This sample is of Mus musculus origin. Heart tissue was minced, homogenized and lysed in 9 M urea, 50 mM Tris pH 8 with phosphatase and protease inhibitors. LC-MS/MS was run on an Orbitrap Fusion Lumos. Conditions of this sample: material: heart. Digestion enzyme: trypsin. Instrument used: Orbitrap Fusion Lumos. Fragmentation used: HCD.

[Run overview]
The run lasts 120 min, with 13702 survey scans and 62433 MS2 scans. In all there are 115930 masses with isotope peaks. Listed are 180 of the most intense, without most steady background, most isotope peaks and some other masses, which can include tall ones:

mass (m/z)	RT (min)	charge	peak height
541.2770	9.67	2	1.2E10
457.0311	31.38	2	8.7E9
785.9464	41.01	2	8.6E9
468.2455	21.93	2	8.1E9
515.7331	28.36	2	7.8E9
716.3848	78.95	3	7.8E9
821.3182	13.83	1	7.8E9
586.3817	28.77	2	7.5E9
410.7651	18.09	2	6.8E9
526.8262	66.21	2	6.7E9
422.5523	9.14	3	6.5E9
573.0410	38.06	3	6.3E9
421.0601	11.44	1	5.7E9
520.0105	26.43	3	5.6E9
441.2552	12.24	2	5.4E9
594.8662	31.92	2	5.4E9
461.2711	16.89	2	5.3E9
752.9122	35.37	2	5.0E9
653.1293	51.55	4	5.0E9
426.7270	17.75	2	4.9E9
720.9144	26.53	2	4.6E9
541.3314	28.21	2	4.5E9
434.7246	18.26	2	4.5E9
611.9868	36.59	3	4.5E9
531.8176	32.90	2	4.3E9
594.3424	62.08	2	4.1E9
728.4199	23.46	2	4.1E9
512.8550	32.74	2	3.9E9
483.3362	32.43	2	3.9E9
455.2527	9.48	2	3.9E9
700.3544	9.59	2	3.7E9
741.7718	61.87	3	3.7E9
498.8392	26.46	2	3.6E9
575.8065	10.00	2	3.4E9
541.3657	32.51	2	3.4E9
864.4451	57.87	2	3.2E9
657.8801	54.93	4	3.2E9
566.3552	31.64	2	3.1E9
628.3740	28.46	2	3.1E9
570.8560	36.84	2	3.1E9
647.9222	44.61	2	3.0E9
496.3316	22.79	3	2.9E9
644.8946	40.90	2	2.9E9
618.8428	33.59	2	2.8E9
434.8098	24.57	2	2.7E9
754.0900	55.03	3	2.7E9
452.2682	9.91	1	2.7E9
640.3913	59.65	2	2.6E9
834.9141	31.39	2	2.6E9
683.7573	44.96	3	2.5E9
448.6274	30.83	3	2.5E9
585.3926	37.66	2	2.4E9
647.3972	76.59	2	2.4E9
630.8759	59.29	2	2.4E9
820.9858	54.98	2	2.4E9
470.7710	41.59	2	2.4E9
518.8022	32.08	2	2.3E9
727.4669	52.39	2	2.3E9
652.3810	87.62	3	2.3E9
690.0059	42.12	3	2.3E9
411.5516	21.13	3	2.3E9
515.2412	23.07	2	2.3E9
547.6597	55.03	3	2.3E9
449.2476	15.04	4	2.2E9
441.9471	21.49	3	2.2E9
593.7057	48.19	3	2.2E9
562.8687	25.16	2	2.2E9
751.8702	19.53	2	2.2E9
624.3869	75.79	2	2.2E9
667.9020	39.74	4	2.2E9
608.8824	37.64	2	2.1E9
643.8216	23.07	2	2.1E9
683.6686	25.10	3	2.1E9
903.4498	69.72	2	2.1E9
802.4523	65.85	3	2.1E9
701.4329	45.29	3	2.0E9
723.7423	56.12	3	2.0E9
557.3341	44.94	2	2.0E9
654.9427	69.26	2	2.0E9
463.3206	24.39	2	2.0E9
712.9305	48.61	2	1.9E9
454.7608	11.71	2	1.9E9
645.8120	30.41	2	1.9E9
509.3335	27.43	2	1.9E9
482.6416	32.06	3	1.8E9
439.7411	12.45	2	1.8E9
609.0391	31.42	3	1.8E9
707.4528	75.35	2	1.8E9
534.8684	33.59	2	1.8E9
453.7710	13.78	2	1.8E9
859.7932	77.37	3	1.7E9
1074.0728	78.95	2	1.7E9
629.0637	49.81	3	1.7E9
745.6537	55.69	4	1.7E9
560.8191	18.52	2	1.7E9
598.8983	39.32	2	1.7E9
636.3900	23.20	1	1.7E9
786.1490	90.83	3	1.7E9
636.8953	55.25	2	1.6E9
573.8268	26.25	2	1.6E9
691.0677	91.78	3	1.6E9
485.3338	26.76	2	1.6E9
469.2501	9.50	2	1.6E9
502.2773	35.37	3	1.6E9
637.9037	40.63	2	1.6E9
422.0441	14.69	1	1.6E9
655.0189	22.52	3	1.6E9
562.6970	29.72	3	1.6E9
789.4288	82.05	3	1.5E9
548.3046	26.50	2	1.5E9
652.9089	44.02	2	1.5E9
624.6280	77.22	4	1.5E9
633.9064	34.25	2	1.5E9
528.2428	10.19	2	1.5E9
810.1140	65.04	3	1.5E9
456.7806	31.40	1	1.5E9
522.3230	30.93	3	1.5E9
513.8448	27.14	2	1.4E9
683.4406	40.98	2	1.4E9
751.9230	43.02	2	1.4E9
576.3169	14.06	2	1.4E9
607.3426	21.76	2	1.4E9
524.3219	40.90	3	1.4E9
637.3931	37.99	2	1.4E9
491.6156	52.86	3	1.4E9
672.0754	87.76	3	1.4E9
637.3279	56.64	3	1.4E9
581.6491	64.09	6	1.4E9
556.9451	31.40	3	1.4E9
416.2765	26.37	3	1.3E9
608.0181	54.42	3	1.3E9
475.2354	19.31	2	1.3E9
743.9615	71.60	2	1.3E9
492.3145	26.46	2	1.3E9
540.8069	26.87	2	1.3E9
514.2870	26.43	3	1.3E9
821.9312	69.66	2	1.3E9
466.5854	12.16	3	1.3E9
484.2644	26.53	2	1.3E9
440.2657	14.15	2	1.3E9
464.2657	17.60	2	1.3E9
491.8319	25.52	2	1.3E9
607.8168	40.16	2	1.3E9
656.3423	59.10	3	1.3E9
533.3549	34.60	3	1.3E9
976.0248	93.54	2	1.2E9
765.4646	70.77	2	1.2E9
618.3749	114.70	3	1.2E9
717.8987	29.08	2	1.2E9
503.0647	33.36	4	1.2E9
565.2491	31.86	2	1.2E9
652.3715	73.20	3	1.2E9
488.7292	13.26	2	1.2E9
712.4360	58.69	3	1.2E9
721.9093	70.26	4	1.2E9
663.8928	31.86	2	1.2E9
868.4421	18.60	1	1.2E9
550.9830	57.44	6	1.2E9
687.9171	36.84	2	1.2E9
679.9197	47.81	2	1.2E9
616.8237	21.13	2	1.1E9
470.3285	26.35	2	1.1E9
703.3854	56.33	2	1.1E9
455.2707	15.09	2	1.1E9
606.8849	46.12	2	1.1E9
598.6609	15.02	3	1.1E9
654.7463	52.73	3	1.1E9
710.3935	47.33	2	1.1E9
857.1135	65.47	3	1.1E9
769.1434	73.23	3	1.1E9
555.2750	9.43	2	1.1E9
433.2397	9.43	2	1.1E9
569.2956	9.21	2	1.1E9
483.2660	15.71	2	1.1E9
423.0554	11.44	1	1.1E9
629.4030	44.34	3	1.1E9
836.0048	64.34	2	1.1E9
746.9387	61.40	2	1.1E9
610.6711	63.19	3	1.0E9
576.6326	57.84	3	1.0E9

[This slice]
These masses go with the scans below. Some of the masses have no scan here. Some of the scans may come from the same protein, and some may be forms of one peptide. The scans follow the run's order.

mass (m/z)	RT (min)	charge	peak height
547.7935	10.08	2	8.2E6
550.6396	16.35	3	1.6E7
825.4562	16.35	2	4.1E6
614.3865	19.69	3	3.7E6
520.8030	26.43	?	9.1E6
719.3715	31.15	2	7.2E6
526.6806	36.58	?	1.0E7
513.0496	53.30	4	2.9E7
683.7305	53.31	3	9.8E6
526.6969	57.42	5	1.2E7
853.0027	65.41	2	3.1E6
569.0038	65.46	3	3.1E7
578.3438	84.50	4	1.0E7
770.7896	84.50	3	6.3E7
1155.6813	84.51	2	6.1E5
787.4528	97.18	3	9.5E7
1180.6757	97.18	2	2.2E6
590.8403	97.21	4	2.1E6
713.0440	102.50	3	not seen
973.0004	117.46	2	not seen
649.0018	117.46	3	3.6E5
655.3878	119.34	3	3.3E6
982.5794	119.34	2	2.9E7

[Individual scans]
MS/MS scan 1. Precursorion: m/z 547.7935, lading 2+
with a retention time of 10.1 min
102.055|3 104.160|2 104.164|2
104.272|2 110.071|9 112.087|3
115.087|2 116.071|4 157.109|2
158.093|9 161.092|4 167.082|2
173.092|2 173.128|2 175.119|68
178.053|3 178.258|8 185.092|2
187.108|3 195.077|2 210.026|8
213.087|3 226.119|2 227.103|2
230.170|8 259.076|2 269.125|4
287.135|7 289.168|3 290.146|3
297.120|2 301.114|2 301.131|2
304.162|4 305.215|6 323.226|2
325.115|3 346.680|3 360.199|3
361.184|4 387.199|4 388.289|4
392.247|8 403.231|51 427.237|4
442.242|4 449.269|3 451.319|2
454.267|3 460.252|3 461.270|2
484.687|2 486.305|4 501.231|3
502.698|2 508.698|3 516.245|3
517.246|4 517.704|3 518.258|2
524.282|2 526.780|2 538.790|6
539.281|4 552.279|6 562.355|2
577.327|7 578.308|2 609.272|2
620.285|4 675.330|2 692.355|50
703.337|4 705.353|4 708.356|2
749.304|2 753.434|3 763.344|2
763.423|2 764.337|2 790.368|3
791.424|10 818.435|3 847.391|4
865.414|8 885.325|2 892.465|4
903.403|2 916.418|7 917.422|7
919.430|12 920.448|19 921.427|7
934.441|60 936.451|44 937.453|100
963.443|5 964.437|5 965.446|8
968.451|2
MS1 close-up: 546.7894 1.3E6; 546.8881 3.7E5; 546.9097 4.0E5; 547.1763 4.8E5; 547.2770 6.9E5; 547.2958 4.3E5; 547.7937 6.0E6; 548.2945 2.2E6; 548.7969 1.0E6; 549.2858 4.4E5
Leading candidate: [TMTpro]-SGQDVER (0.99)
Interpreted peaks: 175.119: y1 +R; 304.162: y2 +E; 403.231: y3 +V; 518.258: y4 +D; 703.337: y6 +GQ; 392.247: b1 +[TMTpro]-S; 449.269: b2 +G; 577.327: b3 +Q; 692.355: b4 +D; 791.424: b5 +V; 157.109: y1-H2O; 158.093: y1-NH3; 287.135: y2-NH3; 501.231: y4-NH3; 675.330: b4-NH3; 763.423: a5; 538.790: p-H2O(2+); 539.281: p-NH3(2+); 301.114: internal-GQD; 102.055: imm. E; 112.087: imm. R-NH3; 305.215: intact tag

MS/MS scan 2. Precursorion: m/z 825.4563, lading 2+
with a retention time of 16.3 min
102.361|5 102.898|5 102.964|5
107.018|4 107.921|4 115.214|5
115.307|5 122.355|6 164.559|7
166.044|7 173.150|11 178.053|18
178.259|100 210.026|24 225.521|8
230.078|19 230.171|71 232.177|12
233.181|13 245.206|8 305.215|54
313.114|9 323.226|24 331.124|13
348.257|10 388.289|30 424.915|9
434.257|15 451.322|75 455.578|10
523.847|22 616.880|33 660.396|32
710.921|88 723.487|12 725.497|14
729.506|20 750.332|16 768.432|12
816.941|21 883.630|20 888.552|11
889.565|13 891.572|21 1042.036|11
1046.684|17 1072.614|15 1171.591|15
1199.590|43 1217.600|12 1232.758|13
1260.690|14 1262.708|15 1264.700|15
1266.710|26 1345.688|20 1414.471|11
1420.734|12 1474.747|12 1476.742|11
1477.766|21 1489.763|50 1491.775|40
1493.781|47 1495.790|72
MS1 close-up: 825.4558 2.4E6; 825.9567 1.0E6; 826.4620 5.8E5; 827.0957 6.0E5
Leading candidate: NDTSGEYK[TMTpro]K[TMTpro] (0.99)
Interpreted peaks: 451.322: y1 +K[TMTpro]; 883.630: y2 +K[TMTpro]; 1046.684: y3 +Y; 1232.758: y5 +GE; 616.880: y5(2+); 660.396: y6(2+) +S; 710.921: y7(2+) +T; 768.432: y8(2+) +D; 230.078: b2 +ND; 331.124: b3 +T; 1199.590: b8; 313.114: b3-H2O; 1171.591: a8; 816.941: p-NH3(2+); 305.215: intact tag

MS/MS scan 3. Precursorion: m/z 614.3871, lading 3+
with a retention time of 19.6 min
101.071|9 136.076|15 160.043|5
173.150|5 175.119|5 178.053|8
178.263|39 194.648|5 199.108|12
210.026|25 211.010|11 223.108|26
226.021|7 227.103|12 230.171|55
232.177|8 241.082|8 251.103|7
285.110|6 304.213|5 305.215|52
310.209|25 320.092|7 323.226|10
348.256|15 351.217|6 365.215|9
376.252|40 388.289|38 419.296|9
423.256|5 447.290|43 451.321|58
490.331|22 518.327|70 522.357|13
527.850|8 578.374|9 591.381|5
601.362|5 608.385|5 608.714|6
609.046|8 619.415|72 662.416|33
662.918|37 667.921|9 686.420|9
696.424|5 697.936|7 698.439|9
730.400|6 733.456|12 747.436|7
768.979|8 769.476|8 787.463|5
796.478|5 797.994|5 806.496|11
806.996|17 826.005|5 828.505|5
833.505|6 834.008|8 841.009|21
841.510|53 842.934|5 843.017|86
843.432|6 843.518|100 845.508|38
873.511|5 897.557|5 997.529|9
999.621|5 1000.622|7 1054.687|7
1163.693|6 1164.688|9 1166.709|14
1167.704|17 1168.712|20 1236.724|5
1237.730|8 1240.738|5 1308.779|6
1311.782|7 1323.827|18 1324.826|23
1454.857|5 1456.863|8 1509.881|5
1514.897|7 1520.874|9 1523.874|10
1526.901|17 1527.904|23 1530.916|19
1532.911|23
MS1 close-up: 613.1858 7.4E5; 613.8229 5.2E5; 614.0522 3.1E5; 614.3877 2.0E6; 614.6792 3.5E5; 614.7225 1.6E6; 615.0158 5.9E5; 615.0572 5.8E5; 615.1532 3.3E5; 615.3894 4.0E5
Leading candidate: [TMTpro]-AAAPATGNK[TMTpro]K[TMTpro] (0.99)
Interpreted peaks: 451.321: y1 +K[TMTpro]; 1054.687: y4 +GNK[TMTpro]; 527.850: y4(2+); 578.374: y5(2+) +T; 1323.827: y7 +PA; 662.416: y7(2+); 697.936: y8(2+) +A; 733.456: y9(2+) +A; 376.252: b1 +[TMTpro]-A; 447.290: b2 +A; 518.327: b3 +A; 686.420: b5 +PA; 787.463: b6 +T; 348.256: a1; 419.296: a2; 490.331: a3; 608.385: p-H2O(3+); 608.714: p-NH3(3+); 873.511: internal-PATGNK[TMTpro]; 305.215: intact tag; 609.046: p-NH3(3+) iso1; 662.918: y7(2+) iso1; 698.439: y8(2+) iso1; 1324.826: y7 iso1

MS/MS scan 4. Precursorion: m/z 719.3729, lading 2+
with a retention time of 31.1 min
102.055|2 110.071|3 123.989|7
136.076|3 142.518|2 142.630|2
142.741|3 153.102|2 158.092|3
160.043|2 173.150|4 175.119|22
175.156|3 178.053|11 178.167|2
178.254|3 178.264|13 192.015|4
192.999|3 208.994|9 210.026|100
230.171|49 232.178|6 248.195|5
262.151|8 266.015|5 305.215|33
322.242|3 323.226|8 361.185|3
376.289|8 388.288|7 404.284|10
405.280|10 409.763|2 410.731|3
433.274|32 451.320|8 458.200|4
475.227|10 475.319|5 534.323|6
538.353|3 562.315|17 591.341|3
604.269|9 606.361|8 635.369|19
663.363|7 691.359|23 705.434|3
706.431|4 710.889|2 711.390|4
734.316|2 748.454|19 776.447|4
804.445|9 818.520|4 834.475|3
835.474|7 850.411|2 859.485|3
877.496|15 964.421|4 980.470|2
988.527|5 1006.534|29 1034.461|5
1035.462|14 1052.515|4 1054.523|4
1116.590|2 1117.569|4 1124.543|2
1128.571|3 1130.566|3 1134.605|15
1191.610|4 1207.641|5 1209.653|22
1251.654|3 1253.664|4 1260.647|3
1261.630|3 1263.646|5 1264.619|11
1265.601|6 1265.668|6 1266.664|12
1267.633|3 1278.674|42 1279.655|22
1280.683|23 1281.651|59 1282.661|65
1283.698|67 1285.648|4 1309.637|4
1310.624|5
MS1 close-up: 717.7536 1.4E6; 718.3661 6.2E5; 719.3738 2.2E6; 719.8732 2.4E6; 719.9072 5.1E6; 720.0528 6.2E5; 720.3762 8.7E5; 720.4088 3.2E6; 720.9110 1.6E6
Leading candidate: [TMTpro]-VAMVEENGER (0.90)
Interpreted peaks: 175.119: y1 +R; 361.185: y3 +GE; 475.227: y4 +N; 604.269: y5 +E; 1034.461: y9; 404.284: b1 +[TMTpro]-V; 475.319: b2 +A; 606.361: b3 +M; 705.434: b4 +V; 834.475: b5 +E; 158.092: y1-NH3; 458.200: y4-NH3; 376.289: a1; 102.055: imm. E; 305.215: intact tag

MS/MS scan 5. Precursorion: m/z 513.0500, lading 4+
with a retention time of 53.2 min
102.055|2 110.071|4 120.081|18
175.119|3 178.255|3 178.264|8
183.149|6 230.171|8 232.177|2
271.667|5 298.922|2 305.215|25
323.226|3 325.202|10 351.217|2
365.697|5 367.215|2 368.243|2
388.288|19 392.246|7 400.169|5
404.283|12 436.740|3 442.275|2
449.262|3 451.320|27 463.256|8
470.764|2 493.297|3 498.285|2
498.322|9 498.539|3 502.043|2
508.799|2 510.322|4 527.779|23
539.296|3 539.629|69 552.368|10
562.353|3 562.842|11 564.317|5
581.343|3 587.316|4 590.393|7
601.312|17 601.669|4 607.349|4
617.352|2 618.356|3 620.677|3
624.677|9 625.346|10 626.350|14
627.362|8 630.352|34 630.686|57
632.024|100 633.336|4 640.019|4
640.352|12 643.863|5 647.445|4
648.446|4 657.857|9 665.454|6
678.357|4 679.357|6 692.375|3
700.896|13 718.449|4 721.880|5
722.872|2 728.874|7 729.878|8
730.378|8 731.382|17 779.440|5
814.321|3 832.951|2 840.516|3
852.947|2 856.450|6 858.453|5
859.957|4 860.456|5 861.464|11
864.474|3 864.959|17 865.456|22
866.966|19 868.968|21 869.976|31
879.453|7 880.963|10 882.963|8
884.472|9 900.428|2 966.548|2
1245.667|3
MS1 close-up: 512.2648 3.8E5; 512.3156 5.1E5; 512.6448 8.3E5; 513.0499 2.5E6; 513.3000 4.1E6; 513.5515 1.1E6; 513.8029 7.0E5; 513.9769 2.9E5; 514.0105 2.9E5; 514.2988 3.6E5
Leading candidate: [TMTpro]-STRFEEFLQRK[TMTpro] (0.99)
Interpreted peaks: 451.320: y1 +K[TMTpro]; 368.243: y3(2+) +QR; 498.322: y5(2+) +FL; 562.842: y6(2+) +E; 627.362: y7(2+) +E; 700.896: y8(2+) +F; 392.246: b1 +[TMTpro]-S; 493.297: b2 +T; 325.202: b3(2+) +R; 463.256: b5(2+) +FE; 527.779: b6(2+) +E; 601.312: b7(2+) +F; 657.857: b8(2+) +L; 721.880: b9(2+) +Q; 590.393: y2-NH3; 718.449: y3-NH3; 618.356: y7-H2O(2+); 779.440: b4-NH3; 102.055: imm. E; 120.081: imm. F; 305.215: intact tag

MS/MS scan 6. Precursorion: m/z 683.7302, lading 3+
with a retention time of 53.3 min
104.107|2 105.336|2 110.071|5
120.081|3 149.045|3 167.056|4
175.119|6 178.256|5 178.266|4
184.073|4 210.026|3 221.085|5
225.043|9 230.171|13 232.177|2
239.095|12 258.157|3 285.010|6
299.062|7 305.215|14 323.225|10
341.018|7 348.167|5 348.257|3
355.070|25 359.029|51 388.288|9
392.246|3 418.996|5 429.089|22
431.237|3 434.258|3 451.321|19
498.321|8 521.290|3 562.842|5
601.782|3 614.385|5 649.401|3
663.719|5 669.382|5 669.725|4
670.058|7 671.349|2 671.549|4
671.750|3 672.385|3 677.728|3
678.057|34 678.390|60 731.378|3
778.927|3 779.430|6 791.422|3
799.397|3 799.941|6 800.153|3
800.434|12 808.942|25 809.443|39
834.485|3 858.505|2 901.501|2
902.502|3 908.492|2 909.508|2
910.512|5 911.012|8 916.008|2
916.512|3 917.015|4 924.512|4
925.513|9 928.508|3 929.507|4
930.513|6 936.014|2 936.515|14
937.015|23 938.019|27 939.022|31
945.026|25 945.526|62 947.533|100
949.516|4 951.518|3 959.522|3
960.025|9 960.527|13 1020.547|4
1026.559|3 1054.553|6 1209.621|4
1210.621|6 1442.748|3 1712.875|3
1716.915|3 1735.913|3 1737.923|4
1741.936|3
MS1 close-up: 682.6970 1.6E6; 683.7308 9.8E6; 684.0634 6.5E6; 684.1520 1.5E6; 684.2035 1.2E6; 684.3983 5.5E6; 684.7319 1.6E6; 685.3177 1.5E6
The same neutral mass as scan 5, in a different charge state and at about the same time. The peaks in common include that scan's b1, y1, y5(2+) and y6(2+).
Leading candidate: [TMTpro]-STRFEEFLQRK[TMTpro] (0.90)
Interpreted peaks: 451.321: y1 +K[TMTpro]; 498.321: y5(2+); 562.842: y6(2+) +E; 392.246: b1 +[TMTpro]-S; 649.401: b3 +TR; 925.513: b5 +FE; 1054.553: b6 +E; 1442.748: b9 +FLQ; 799.941: b10(2+) +R; 779.430: b4-NH3; 908.492: b5-NH3; 791.422: b10-NH3(2+); 1026.559: a6; 677.728: p-H2O(3+); 678.057: p-NH3(3+); 120.081: imm. F; 305.215: intact tag; 678.390: p-NH3(3+) iso1

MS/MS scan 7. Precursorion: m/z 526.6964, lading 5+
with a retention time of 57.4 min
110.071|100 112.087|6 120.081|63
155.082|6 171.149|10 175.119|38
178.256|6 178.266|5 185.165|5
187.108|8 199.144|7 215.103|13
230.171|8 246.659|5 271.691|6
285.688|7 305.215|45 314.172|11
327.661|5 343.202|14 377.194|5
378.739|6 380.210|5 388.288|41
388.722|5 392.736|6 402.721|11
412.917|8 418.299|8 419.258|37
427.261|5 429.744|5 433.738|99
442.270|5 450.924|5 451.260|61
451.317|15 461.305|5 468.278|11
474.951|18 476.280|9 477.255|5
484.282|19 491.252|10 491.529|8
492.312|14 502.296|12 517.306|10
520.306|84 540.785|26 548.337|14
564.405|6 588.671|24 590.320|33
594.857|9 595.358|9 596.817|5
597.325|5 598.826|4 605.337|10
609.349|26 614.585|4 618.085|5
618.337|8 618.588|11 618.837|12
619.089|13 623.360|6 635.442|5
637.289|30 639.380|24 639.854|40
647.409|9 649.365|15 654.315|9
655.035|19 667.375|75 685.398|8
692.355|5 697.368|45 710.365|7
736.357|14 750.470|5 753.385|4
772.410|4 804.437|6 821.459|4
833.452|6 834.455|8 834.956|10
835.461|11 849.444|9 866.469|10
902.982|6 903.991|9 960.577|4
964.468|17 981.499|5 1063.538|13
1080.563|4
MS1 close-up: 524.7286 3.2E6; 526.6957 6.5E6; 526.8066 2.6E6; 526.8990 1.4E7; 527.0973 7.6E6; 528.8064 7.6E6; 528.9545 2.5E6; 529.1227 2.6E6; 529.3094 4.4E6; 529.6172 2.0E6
Leading candidate: [TMTpro]-NTFHK[TMTpro]DVVVDLVC[Carbamidomethyl]YRR (0.99)
Interpreted peaks: 175.119: y1 +R; 654.315: y4 +C[Carbamidomethyl]YR; 327.661: y4(2+); 753.385: y5 +V; 377.194: y5(2+); 866.469: y6 +L; 433.738: y6(2+); 981.499: y7 +D; 491.252: y7(2+); 1080.563: y8 +V; 540.785: y8(2+); 590.320: y9(2+) +V; 639.854: y10(2+) +V; 697.368: y11(2+) +D; 609.349: y12(3+) +K[TMTpro]; 655.035: y13(3+) +H; 419.258: b1 +[TMTpro]-N; 520.306: b2 +T; 667.375: b3 +F; 804.437: b4 +H; 402.721: b4(2+); 412.917: b5(3+) +K[TMTpro]; 451.260: b6(3+) +D; 484.282: b7(3+) +V; 517.306: b8(3+) +V; 588.671: b10(3+) +VD; 477.255: y3-NH3; 637.289: y4-NH3; 736.357: y5-NH3; 849.444: y6-NH3; 964.468: y7-NH3; 1063.538: y8-NH3; 502.296: b2-H2O; 649.365: b3-H2O; 492.312: a2; 639.380: a3; 171.149: internal-VV-CO; 187.108: internal-DV-CO; 199.144: internal-VV; 215.103: internal-DV; 314.172: internal-DVV; 548.337: internal-K[TMTpro]D; 647.409: internal-K[TMTpro]DV; 685.398: internal-HK[TMTpro]D; 110.071: imm. H; 112.087: imm. R-NH3; 120.081: imm. F; 305.215: intact tag

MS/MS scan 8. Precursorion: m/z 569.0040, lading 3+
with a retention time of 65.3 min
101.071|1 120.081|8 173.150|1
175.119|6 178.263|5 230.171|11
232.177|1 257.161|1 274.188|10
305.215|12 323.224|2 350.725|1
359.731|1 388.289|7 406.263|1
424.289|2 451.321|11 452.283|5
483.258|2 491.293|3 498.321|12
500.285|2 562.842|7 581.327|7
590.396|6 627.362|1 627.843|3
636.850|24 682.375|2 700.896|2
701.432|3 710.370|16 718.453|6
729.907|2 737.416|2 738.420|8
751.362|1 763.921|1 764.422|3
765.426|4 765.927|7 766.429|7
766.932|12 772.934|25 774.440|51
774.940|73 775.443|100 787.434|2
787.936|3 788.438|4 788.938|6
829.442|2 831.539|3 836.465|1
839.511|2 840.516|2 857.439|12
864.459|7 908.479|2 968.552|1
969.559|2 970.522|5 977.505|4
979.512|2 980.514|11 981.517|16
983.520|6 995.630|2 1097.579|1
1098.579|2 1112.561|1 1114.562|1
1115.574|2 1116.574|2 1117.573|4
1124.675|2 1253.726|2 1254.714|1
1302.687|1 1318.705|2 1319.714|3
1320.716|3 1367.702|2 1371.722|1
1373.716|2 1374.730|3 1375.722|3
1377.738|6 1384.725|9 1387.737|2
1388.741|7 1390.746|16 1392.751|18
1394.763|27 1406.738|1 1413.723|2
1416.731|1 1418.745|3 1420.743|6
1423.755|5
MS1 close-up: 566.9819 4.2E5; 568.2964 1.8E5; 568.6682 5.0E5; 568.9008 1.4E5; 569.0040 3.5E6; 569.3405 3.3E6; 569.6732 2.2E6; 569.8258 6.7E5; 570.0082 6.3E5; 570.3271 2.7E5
Compared with scan 6, this peptide measures about 344.18 Da lighter. Shared peaks include scan 6's y1, y5(2+) and y6(2+). Shifted by that mass, divided by the ion's charge: scan 6's b5 to 581.327 (b2 here), b6 to 710.370 (b3 here), b9 to 1098.579 (b6 here), b10(2+) to 627.843 (b7(2+) here).
Leading candidate: [TMTpro]-FEEFLQRK[TMTpro] (0.99)
Interpreted peaks: 451.321: y1 +K[TMTpro]; 995.630: y5; 498.321: y5(2+); 1124.675: y6 +E; 562.842: y6(2+); 1253.726: y7 +E; 627.362: y7(2+); 452.283: b1 +[TMTpro]-F; 581.327: b2 +E; 710.370: b3 +E; 857.439: b4 +F; 970.522: b5 +L; 1098.579: b6 +Q; 627.843: b7(2+) +R; 590.396: y2-NH3; 718.453: y3-NH3; 359.731: y3-NH3(2+); 831.539: y4-NH3; 424.289: a1; 682.375: a3; 829.442: a4; 101.071: imm. Q; 120.081: imm. F; 305.215: intact tag

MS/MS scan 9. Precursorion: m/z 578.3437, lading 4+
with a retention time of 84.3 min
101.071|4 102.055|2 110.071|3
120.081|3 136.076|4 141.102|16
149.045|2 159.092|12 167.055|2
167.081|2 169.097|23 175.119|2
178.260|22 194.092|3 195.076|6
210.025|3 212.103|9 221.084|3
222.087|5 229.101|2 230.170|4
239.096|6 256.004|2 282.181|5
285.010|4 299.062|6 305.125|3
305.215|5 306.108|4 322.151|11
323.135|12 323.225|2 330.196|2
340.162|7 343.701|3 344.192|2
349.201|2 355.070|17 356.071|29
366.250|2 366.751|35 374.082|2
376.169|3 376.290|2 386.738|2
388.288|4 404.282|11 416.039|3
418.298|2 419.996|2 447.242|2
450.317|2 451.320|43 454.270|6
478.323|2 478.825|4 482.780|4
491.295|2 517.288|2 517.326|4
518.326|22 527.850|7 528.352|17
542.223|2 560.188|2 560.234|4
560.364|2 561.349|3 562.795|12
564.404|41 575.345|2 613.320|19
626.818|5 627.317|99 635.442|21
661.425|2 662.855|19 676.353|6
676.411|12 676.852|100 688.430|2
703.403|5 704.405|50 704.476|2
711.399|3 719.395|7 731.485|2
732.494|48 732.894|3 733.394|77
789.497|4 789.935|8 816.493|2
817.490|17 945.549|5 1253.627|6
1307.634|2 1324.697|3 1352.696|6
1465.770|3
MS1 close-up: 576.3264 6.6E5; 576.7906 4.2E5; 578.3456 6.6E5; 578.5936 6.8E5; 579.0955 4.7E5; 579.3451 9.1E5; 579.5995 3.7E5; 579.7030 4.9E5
Leading candidate: [TMTpro]-RFGLEGC[Carbamidomethyl]EVLIPALK[TMTpro] (0.99)
Interpreted peaks: 451.320: y1 +K[TMTpro]; 564.404: y2 +L; 635.442: y3 +A; 732.494: y4 +P; 366.751: y4(2+); 454.270: b5(2+); 482.780: b6(2+) +G; 562.795: b7(2+) +C[Carbamidomethyl]; 1253.627: b8 +E; 627.317: b8(2+); 1352.696: b9 +V; 676.852: b9(2+); 1465.770: b10 +L; 733.394: b10(2+); 789.935: b11(2+) +I; 1324.697: a9; 141.102: internal-PA-CO; 169.097: internal-PA; 282.181: internal-IPA; 102.055: imm. E; 120.081: imm. F; 305.215: intact tag

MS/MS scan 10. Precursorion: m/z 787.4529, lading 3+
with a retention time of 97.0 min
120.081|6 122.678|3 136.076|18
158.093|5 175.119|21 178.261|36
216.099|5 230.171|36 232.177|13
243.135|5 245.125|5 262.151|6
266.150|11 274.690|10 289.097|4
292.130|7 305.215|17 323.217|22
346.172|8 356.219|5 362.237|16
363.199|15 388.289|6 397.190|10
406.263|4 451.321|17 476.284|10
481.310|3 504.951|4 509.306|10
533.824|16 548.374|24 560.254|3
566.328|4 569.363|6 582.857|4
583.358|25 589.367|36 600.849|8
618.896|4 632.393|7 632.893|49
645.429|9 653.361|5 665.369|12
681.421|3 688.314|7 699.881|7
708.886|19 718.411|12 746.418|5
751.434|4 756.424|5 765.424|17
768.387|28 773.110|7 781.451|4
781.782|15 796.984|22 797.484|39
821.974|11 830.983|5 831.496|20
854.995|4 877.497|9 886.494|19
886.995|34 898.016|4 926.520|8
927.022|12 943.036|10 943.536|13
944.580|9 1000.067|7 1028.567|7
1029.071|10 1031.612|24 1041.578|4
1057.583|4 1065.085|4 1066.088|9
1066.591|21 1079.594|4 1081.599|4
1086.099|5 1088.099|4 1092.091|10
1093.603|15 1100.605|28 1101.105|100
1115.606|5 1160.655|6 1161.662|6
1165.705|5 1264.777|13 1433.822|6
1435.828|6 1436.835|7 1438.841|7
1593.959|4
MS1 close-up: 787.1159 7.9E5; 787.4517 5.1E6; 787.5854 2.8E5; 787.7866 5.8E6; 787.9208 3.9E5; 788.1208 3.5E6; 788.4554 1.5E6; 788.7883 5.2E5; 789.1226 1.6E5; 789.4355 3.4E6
Leading candidate: [TMTpro]-GFGSDK[TMTpro]ESILELITSR (0.99)
Interpreted peaks: 175.119: y1 +R; 262.151: y2 +S; 363.199: y3 +T; 476.284: y4 +I; 589.367: y5 +L; 718.411: y6 +E; 831.496: y7 +L; 944.580: y8 +I; 1031.612: y9 +S; 1160.655: y10 +E; 796.984: y11(2+) +K[TMTpro]; 898.016: y13(2+) +SD; 926.520: y14(2+) +G; 1000.067: y15(2+) +F; 362.237: b1 +[TMTpro]-G; 509.306: b2 +F; 566.328: b3 +G; 653.361: b4 +S; 768.387: b5 +D; 600.849: b6(2+) +K[TMTpro]; 665.369: b7(2+) +E; 708.886: b8(2+) +S; 765.424: b9(2+) +I; 821.974: b10(2+) +L; 886.494: b11(2+) +E; 943.036: b12(2+) +L; 158.093: y1-NH3; 245.125: y2-NH3; 346.172: y3-NH3; 699.881: b8-H2O(2+); 756.424: b9-H2O(2+); 1041.578: b14-NH3(2+); 481.310: a2; 781.451: p-H2O(3+); 781.782: p-NH3(3+); 292.130: internal-FGS; 356.219: internal-ILE; 120.081: imm. F; 305.215: intact tag; 797.484: y11(2+) iso1; 886.995: b11(2+) iso1; 927.022: y14(2+) iso1; 943.536: b12(2+) iso1; 1161.662: y10 iso1

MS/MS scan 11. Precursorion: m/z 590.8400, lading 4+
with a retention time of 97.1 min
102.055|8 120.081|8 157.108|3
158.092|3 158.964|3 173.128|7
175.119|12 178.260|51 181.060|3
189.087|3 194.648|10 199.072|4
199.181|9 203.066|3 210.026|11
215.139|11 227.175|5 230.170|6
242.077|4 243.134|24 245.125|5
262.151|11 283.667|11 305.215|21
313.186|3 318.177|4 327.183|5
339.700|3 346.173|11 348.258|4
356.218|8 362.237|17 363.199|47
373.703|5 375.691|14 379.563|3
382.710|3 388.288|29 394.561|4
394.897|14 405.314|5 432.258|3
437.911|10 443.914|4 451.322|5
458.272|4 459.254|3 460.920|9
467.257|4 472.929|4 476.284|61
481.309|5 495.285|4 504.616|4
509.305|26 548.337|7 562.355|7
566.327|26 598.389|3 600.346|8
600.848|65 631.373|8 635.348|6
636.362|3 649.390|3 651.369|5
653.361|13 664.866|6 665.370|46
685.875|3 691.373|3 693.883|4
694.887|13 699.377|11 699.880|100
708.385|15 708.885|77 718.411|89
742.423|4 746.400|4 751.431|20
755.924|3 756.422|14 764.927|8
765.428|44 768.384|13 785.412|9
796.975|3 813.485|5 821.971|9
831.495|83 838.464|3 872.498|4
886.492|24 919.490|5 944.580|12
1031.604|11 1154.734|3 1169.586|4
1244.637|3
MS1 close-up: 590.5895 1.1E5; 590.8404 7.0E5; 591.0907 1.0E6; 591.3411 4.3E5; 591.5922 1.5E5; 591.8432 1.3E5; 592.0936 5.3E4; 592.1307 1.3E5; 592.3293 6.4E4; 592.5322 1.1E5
The same neutral mass as scan 10, at another charge and at about the same time. Recurring here: that scan's y2, y3, y4, y6, y7, y8, y9 and y11(2+).
Leading candidate: [TMTpro]-GFGSDK[TMTpro]ESILELITSR (0.99)
Interpreted peaks: 175.119: y1 +R; 262.151: y2 +S; 363.199: y3 +T; 476.284: y4 +I; 718.411: y6 +EL; 831.495: y7 +L; 944.580: y8 +I; 1031.604: y9 +S; 796.975: y11(2+) +K[TMTpro]E; 362.237: b1 +[TMTpro]-G; 509.305: b2 +F; 566.327: b3 +G; 653.361: b4 +S; 768.384: b5 +D; 600.848: b6(2+) +K[TMTpro]; 665.370: b7(2+) +E; 708.885: b8(2+) +S; 765.428: b9(2+) +I; 821.971: b10(2+) +L; 886.492: b11(2+) +E; 157.108: y1-H2O; 158.092: y1-NH3; 245.125: y2-NH3; 346.173: y3-NH3; 458.272: y4-H2O; 459.254: y4-NH3; 813.485: y7-H2O; 635.348: b4-H2O; 699.880: b8-H2O(2+); 756.422: b9-H2O(2+); 481.309: a2; 189.087: internal-TS; 199.181: internal-IL-CO; 203.066: internal-SD; 215.139: internal-IT; 227.175: internal-IL; 243.134: internal-LE; 356.218: internal-ILE; 548.337: internal-DK[TMTpro]; 562.355: internal-K[TMTpro]E; 102.055: imm. E; 120.081: imm. F; 305.215: intact tag

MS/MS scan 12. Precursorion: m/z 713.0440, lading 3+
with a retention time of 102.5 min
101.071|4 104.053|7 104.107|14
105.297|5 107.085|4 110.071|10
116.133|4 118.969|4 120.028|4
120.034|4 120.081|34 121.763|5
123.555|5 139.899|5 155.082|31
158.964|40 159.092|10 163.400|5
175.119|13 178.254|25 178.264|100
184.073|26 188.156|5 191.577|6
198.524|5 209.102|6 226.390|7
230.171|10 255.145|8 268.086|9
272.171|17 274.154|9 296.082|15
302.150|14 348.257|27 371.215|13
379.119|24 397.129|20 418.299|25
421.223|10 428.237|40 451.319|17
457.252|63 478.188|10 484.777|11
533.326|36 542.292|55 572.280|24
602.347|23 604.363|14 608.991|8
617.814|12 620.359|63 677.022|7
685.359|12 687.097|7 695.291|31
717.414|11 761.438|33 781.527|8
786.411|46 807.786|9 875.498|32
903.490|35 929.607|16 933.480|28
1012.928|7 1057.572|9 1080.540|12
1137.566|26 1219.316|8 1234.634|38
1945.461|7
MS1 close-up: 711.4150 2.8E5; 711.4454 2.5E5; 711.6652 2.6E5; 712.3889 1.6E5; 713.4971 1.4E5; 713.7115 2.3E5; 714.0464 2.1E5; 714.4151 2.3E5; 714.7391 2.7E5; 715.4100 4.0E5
Leading candidate: [TMTpro]-LDSPWPGFFTLDGQPR (0.99)
Interpreted peaks: 175.119: y1 +R; 272.171: y2 +P; 457.252: y4 +GQ; 572.280: y5 +D; 685.359: y6 +L; 786.411: y7 +T; 933.480: y8 +F; 1080.540: y9 +F; 1137.566: y10 +G; 1234.634: y11 +P; 617.814: y11(2+); 418.299: b1 +[TMTpro]-L; 533.326: b2 +D; 620.359: b3 +S; 717.414: b4 +P; 903.490: b5 +W; 1057.572: b7 +PG; 255.145: y2-NH3; 602.347: b3-H2O; 875.498: a5; 155.082: internal-PG; 302.150: internal-PGF; 101.071: imm. Q; 120.081: imm. F; 159.092: imm. W

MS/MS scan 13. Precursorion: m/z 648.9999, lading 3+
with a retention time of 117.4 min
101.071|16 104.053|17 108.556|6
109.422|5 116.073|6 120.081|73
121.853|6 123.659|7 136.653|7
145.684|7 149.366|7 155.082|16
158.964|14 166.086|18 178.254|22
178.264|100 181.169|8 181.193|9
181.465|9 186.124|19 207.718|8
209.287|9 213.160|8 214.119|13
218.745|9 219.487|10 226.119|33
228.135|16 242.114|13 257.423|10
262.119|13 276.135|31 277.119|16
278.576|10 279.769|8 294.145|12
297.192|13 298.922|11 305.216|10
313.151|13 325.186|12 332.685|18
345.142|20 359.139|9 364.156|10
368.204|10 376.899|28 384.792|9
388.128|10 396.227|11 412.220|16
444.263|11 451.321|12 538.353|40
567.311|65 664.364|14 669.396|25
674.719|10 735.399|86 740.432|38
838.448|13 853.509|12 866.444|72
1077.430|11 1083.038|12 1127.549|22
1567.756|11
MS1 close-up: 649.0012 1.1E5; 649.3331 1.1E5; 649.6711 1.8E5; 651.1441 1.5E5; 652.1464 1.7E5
Leading candidate: [TMTpro]-FDPAMFNISPGAVQF (0.99)
Interpreted peaks: 166.086: y1 +F; 294.145: y2 +Q; 567.311: b2 +[TMTpro]-FD; 664.364: b3 +P; 735.399: b4 +A; 866.444: b5 +M; 1127.549: b7 +FN; 276.135: y2-H2O; 277.119: y2-NH3; 838.448: a5; 226.119: internal-PGA; 228.135: internal-GAV; 242.114: internal-SPG; 313.151: internal-SPGA; 325.186: internal-PGAV; 412.220: internal-NISP; 101.071: imm. Q; 104.053: imm. M; 120.081: imm. F; 305.216: intact tag

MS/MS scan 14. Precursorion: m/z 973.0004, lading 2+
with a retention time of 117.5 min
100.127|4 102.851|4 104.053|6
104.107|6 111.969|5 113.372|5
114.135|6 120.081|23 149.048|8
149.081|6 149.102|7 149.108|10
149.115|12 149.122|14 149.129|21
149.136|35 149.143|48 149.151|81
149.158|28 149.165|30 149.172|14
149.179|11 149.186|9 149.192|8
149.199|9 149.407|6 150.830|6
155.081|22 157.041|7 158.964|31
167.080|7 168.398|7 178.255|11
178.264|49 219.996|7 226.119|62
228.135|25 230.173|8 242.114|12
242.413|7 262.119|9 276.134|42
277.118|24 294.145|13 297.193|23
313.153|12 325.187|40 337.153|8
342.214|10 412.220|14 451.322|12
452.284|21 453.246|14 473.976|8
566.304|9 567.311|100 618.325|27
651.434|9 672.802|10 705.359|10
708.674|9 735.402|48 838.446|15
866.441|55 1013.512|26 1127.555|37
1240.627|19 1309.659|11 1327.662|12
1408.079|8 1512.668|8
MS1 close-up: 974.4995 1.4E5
The same neutral mass as scan 13, at another charge and at about the same time. Recurring here: that scan's b2, b4, b5, b7 and y2.
Leading candidate: [TMTpro]-FDPAMFNISPGAVQF (0.99)
Interpreted peaks: 294.145: y2 +QF; 618.325: y6; 705.359: y7 +S; 452.284: b1 +[TMTpro]-F; 567.311: b2 +D; 735.402: b4 +PA; 866.441: b5 +M; 1013.512: b6 +F; 1127.555: b7 +N; 1240.627: b8 +I; 1327.662: b9 +S; 276.134: y2-H2O; 277.118: y2-NH3; 1309.659: b9-H2O; 838.446: a5; 226.119: internal-PGA; 228.135: internal-GAV; 242.114: internal-SPG; 313.153: internal-SPGA; 325.187: internal-PGAV; 412.220: internal-NISP; 453.246: internal-PGAVQ; 104.053: imm. M; 120.081: imm. F

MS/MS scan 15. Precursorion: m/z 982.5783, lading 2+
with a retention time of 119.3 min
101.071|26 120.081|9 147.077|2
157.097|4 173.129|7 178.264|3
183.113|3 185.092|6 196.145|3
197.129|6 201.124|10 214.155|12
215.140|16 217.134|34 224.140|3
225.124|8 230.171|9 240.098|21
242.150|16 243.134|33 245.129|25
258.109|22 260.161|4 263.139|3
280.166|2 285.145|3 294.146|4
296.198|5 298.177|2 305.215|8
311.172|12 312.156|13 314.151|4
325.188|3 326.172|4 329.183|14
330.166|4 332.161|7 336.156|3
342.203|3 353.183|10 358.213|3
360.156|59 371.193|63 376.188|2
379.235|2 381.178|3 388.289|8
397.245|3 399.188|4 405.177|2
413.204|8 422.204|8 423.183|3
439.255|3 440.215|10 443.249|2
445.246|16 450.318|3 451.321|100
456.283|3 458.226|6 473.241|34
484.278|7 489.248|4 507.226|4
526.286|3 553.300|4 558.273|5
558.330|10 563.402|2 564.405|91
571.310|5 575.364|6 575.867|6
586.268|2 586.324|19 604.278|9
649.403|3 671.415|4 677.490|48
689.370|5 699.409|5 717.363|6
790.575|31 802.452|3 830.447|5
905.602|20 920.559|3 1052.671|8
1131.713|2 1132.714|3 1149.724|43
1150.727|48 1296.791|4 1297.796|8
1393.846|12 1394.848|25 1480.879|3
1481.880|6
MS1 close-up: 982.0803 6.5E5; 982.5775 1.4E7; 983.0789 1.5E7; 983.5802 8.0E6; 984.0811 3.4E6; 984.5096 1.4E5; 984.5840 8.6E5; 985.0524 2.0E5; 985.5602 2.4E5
Leading candidate: IEQLSPFPFDLLLK[TMTpro] (0.99)
Interpreted peaks: 451.321: y1 +K[TMTpro]; 564.405: y2 +L; 677.490: y3 +L; 790.575: y4 +L; 905.602: y5 +D; 1052.671: y6 +F; 1149.724: y7 +P; 575.364: y7(2+); 1296.791: y8 +F; 1393.846: y9 +P; 1480.879: y10 +S; 243.134: b2 +IE; 371.193: b3 +Q; 484.278: b4 +L; 571.310: b5 +S; 1131.713: y7-H2O; 225.124: b2-H2O; 353.183: b3-H2O; 553.300: b5-H2O; 215.140: a2; 456.283: a4; 157.097: internal-SP-CO; 173.129: internal-LS-CO; 183.113: internal-LS-H2O; 185.092: internal-SP; 201.124: internal-LS; 214.155: internal-QL-CO; 217.134: internal-PF-CO; 240.098: internal-EQ-H2O; 242.150: internal-QL; 245.129: internal-PF; 258.109: internal-EQ; 280.166: internal-LSP-H2O; 298.177: internal-LSP; 311.172: internal-QLS-H2O; 314.151: internal-SPF-H2O; 329.183: internal-QLS; 332.161: internal-SPF; 342.203: internal-DLL; 360.156: internal-PFD; 376.188: internal-FDL; 445.246: internal-LSPF; 458.226: internal-EQLS; 473.241: internal-PFDL; 489.248: internal-PFPF; 507.226: internal-FPFD; 586.324: internal-PFDLL; 604.278: internal-PFPFD; 699.409: internal-PFDLLL; 717.363: internal-PFPFDL; 101.071: imm. Q; 120.081: imm. F; 305.215: intact tag; 575.867: y7(2+) iso1; 1132.714: y7-H2O iso1; 1150.727: y7 iso1

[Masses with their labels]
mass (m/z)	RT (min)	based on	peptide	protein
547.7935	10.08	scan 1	[TMTpro]-SGQDVER	Ogdh
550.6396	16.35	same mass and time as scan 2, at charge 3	NDTSGEYK[TMTpro]K[TMTpro]	Anxa6
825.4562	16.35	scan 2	NDTSGEYK[TMTpro]K[TMTpro]	Anxa6
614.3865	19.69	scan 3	[TMTpro]-AAAPATGNK[TMTpro]K[TMTpro]	Ogdh
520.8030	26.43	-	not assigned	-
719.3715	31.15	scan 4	[TMTpro]-VAMVEENGER	Nudcd3
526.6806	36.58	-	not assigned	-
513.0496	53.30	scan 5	[TMTpro]-STRFEEFLQRK[TMTpro]	Ogdh
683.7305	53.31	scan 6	[TMTpro]-STRFEEFLQRK[TMTpro]	Ogdh
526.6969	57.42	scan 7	[TMTpro]-NTFHK[TMTpro]DVVVDLVC[Carbamidomethyl]YRR	Ogdh
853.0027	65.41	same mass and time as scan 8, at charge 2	[TMTpro]-FEEFLQRK[TMTpro]	Ogdh
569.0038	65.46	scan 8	[TMTpro]-FEEFLQRK[TMTpro]	Ogdh
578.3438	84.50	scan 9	[TMTpro]-RFGLEGC[Carbamidomethyl]EVLIPALK[TMTpro]	Ogdh
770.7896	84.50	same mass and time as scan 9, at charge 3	[TMTpro]-RFGLEGC[Carbamidomethyl]EVLIPALK[TMTpro]	Ogdh
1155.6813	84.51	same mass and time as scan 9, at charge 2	[TMTpro]-RFGLEGC[Carbamidomethyl]EVLIPALK[TMTpro]	Ogdh
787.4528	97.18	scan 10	[TMTpro]-GFGSDK[TMTpro]ESILELITSR	Anxa6
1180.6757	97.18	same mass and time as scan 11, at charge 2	[TMTpro]-GFGSDK[TMTpro]ESILELITSR	Anxa6
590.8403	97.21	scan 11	[TMTpro]-GFGSDK[TMTpro]ESILELITSR	Anxa6
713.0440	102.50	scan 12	[TMTpro]-LDSPWPGFFTLDGQPR	Ogdh
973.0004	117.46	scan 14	[TMTpro]-FDPAMFNISPGAVQF	Nudcd3
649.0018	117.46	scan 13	[TMTpro]-FDPAMFNISPGAVQF	Nudcd3
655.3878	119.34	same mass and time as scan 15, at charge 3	IEQLSPFPFDLLLK[TMTpro]	Ogdh
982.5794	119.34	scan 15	IEQLSPFPFDLLLK[TMTpro]	Ogdh

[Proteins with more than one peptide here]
- Scans 1, 3, 5, 6, 7, 8, 9, 12 and 15: 8 peptides of 2-oxoglutarate dehydrogenase complex component E1 (Ogdh, Q60597). These scans cover residues 261-271, 277-291, 495-510, 585-600, 674-680, 930-943 and 991-1000 of its 1023 residues.
- Scans 2, 10 and 11: 2 peptides of Annexin A6 (Anxa6, P14824). These scans cover residues 35-50 and 307-315 of its 673 residues.
- Scans 4, 13 and 14: 2 peptides of NudC domain-containing protein 3 (Nudcd3, Q8R1N4). These scans cover residues 228-237 and 349-363 of its 363 residues.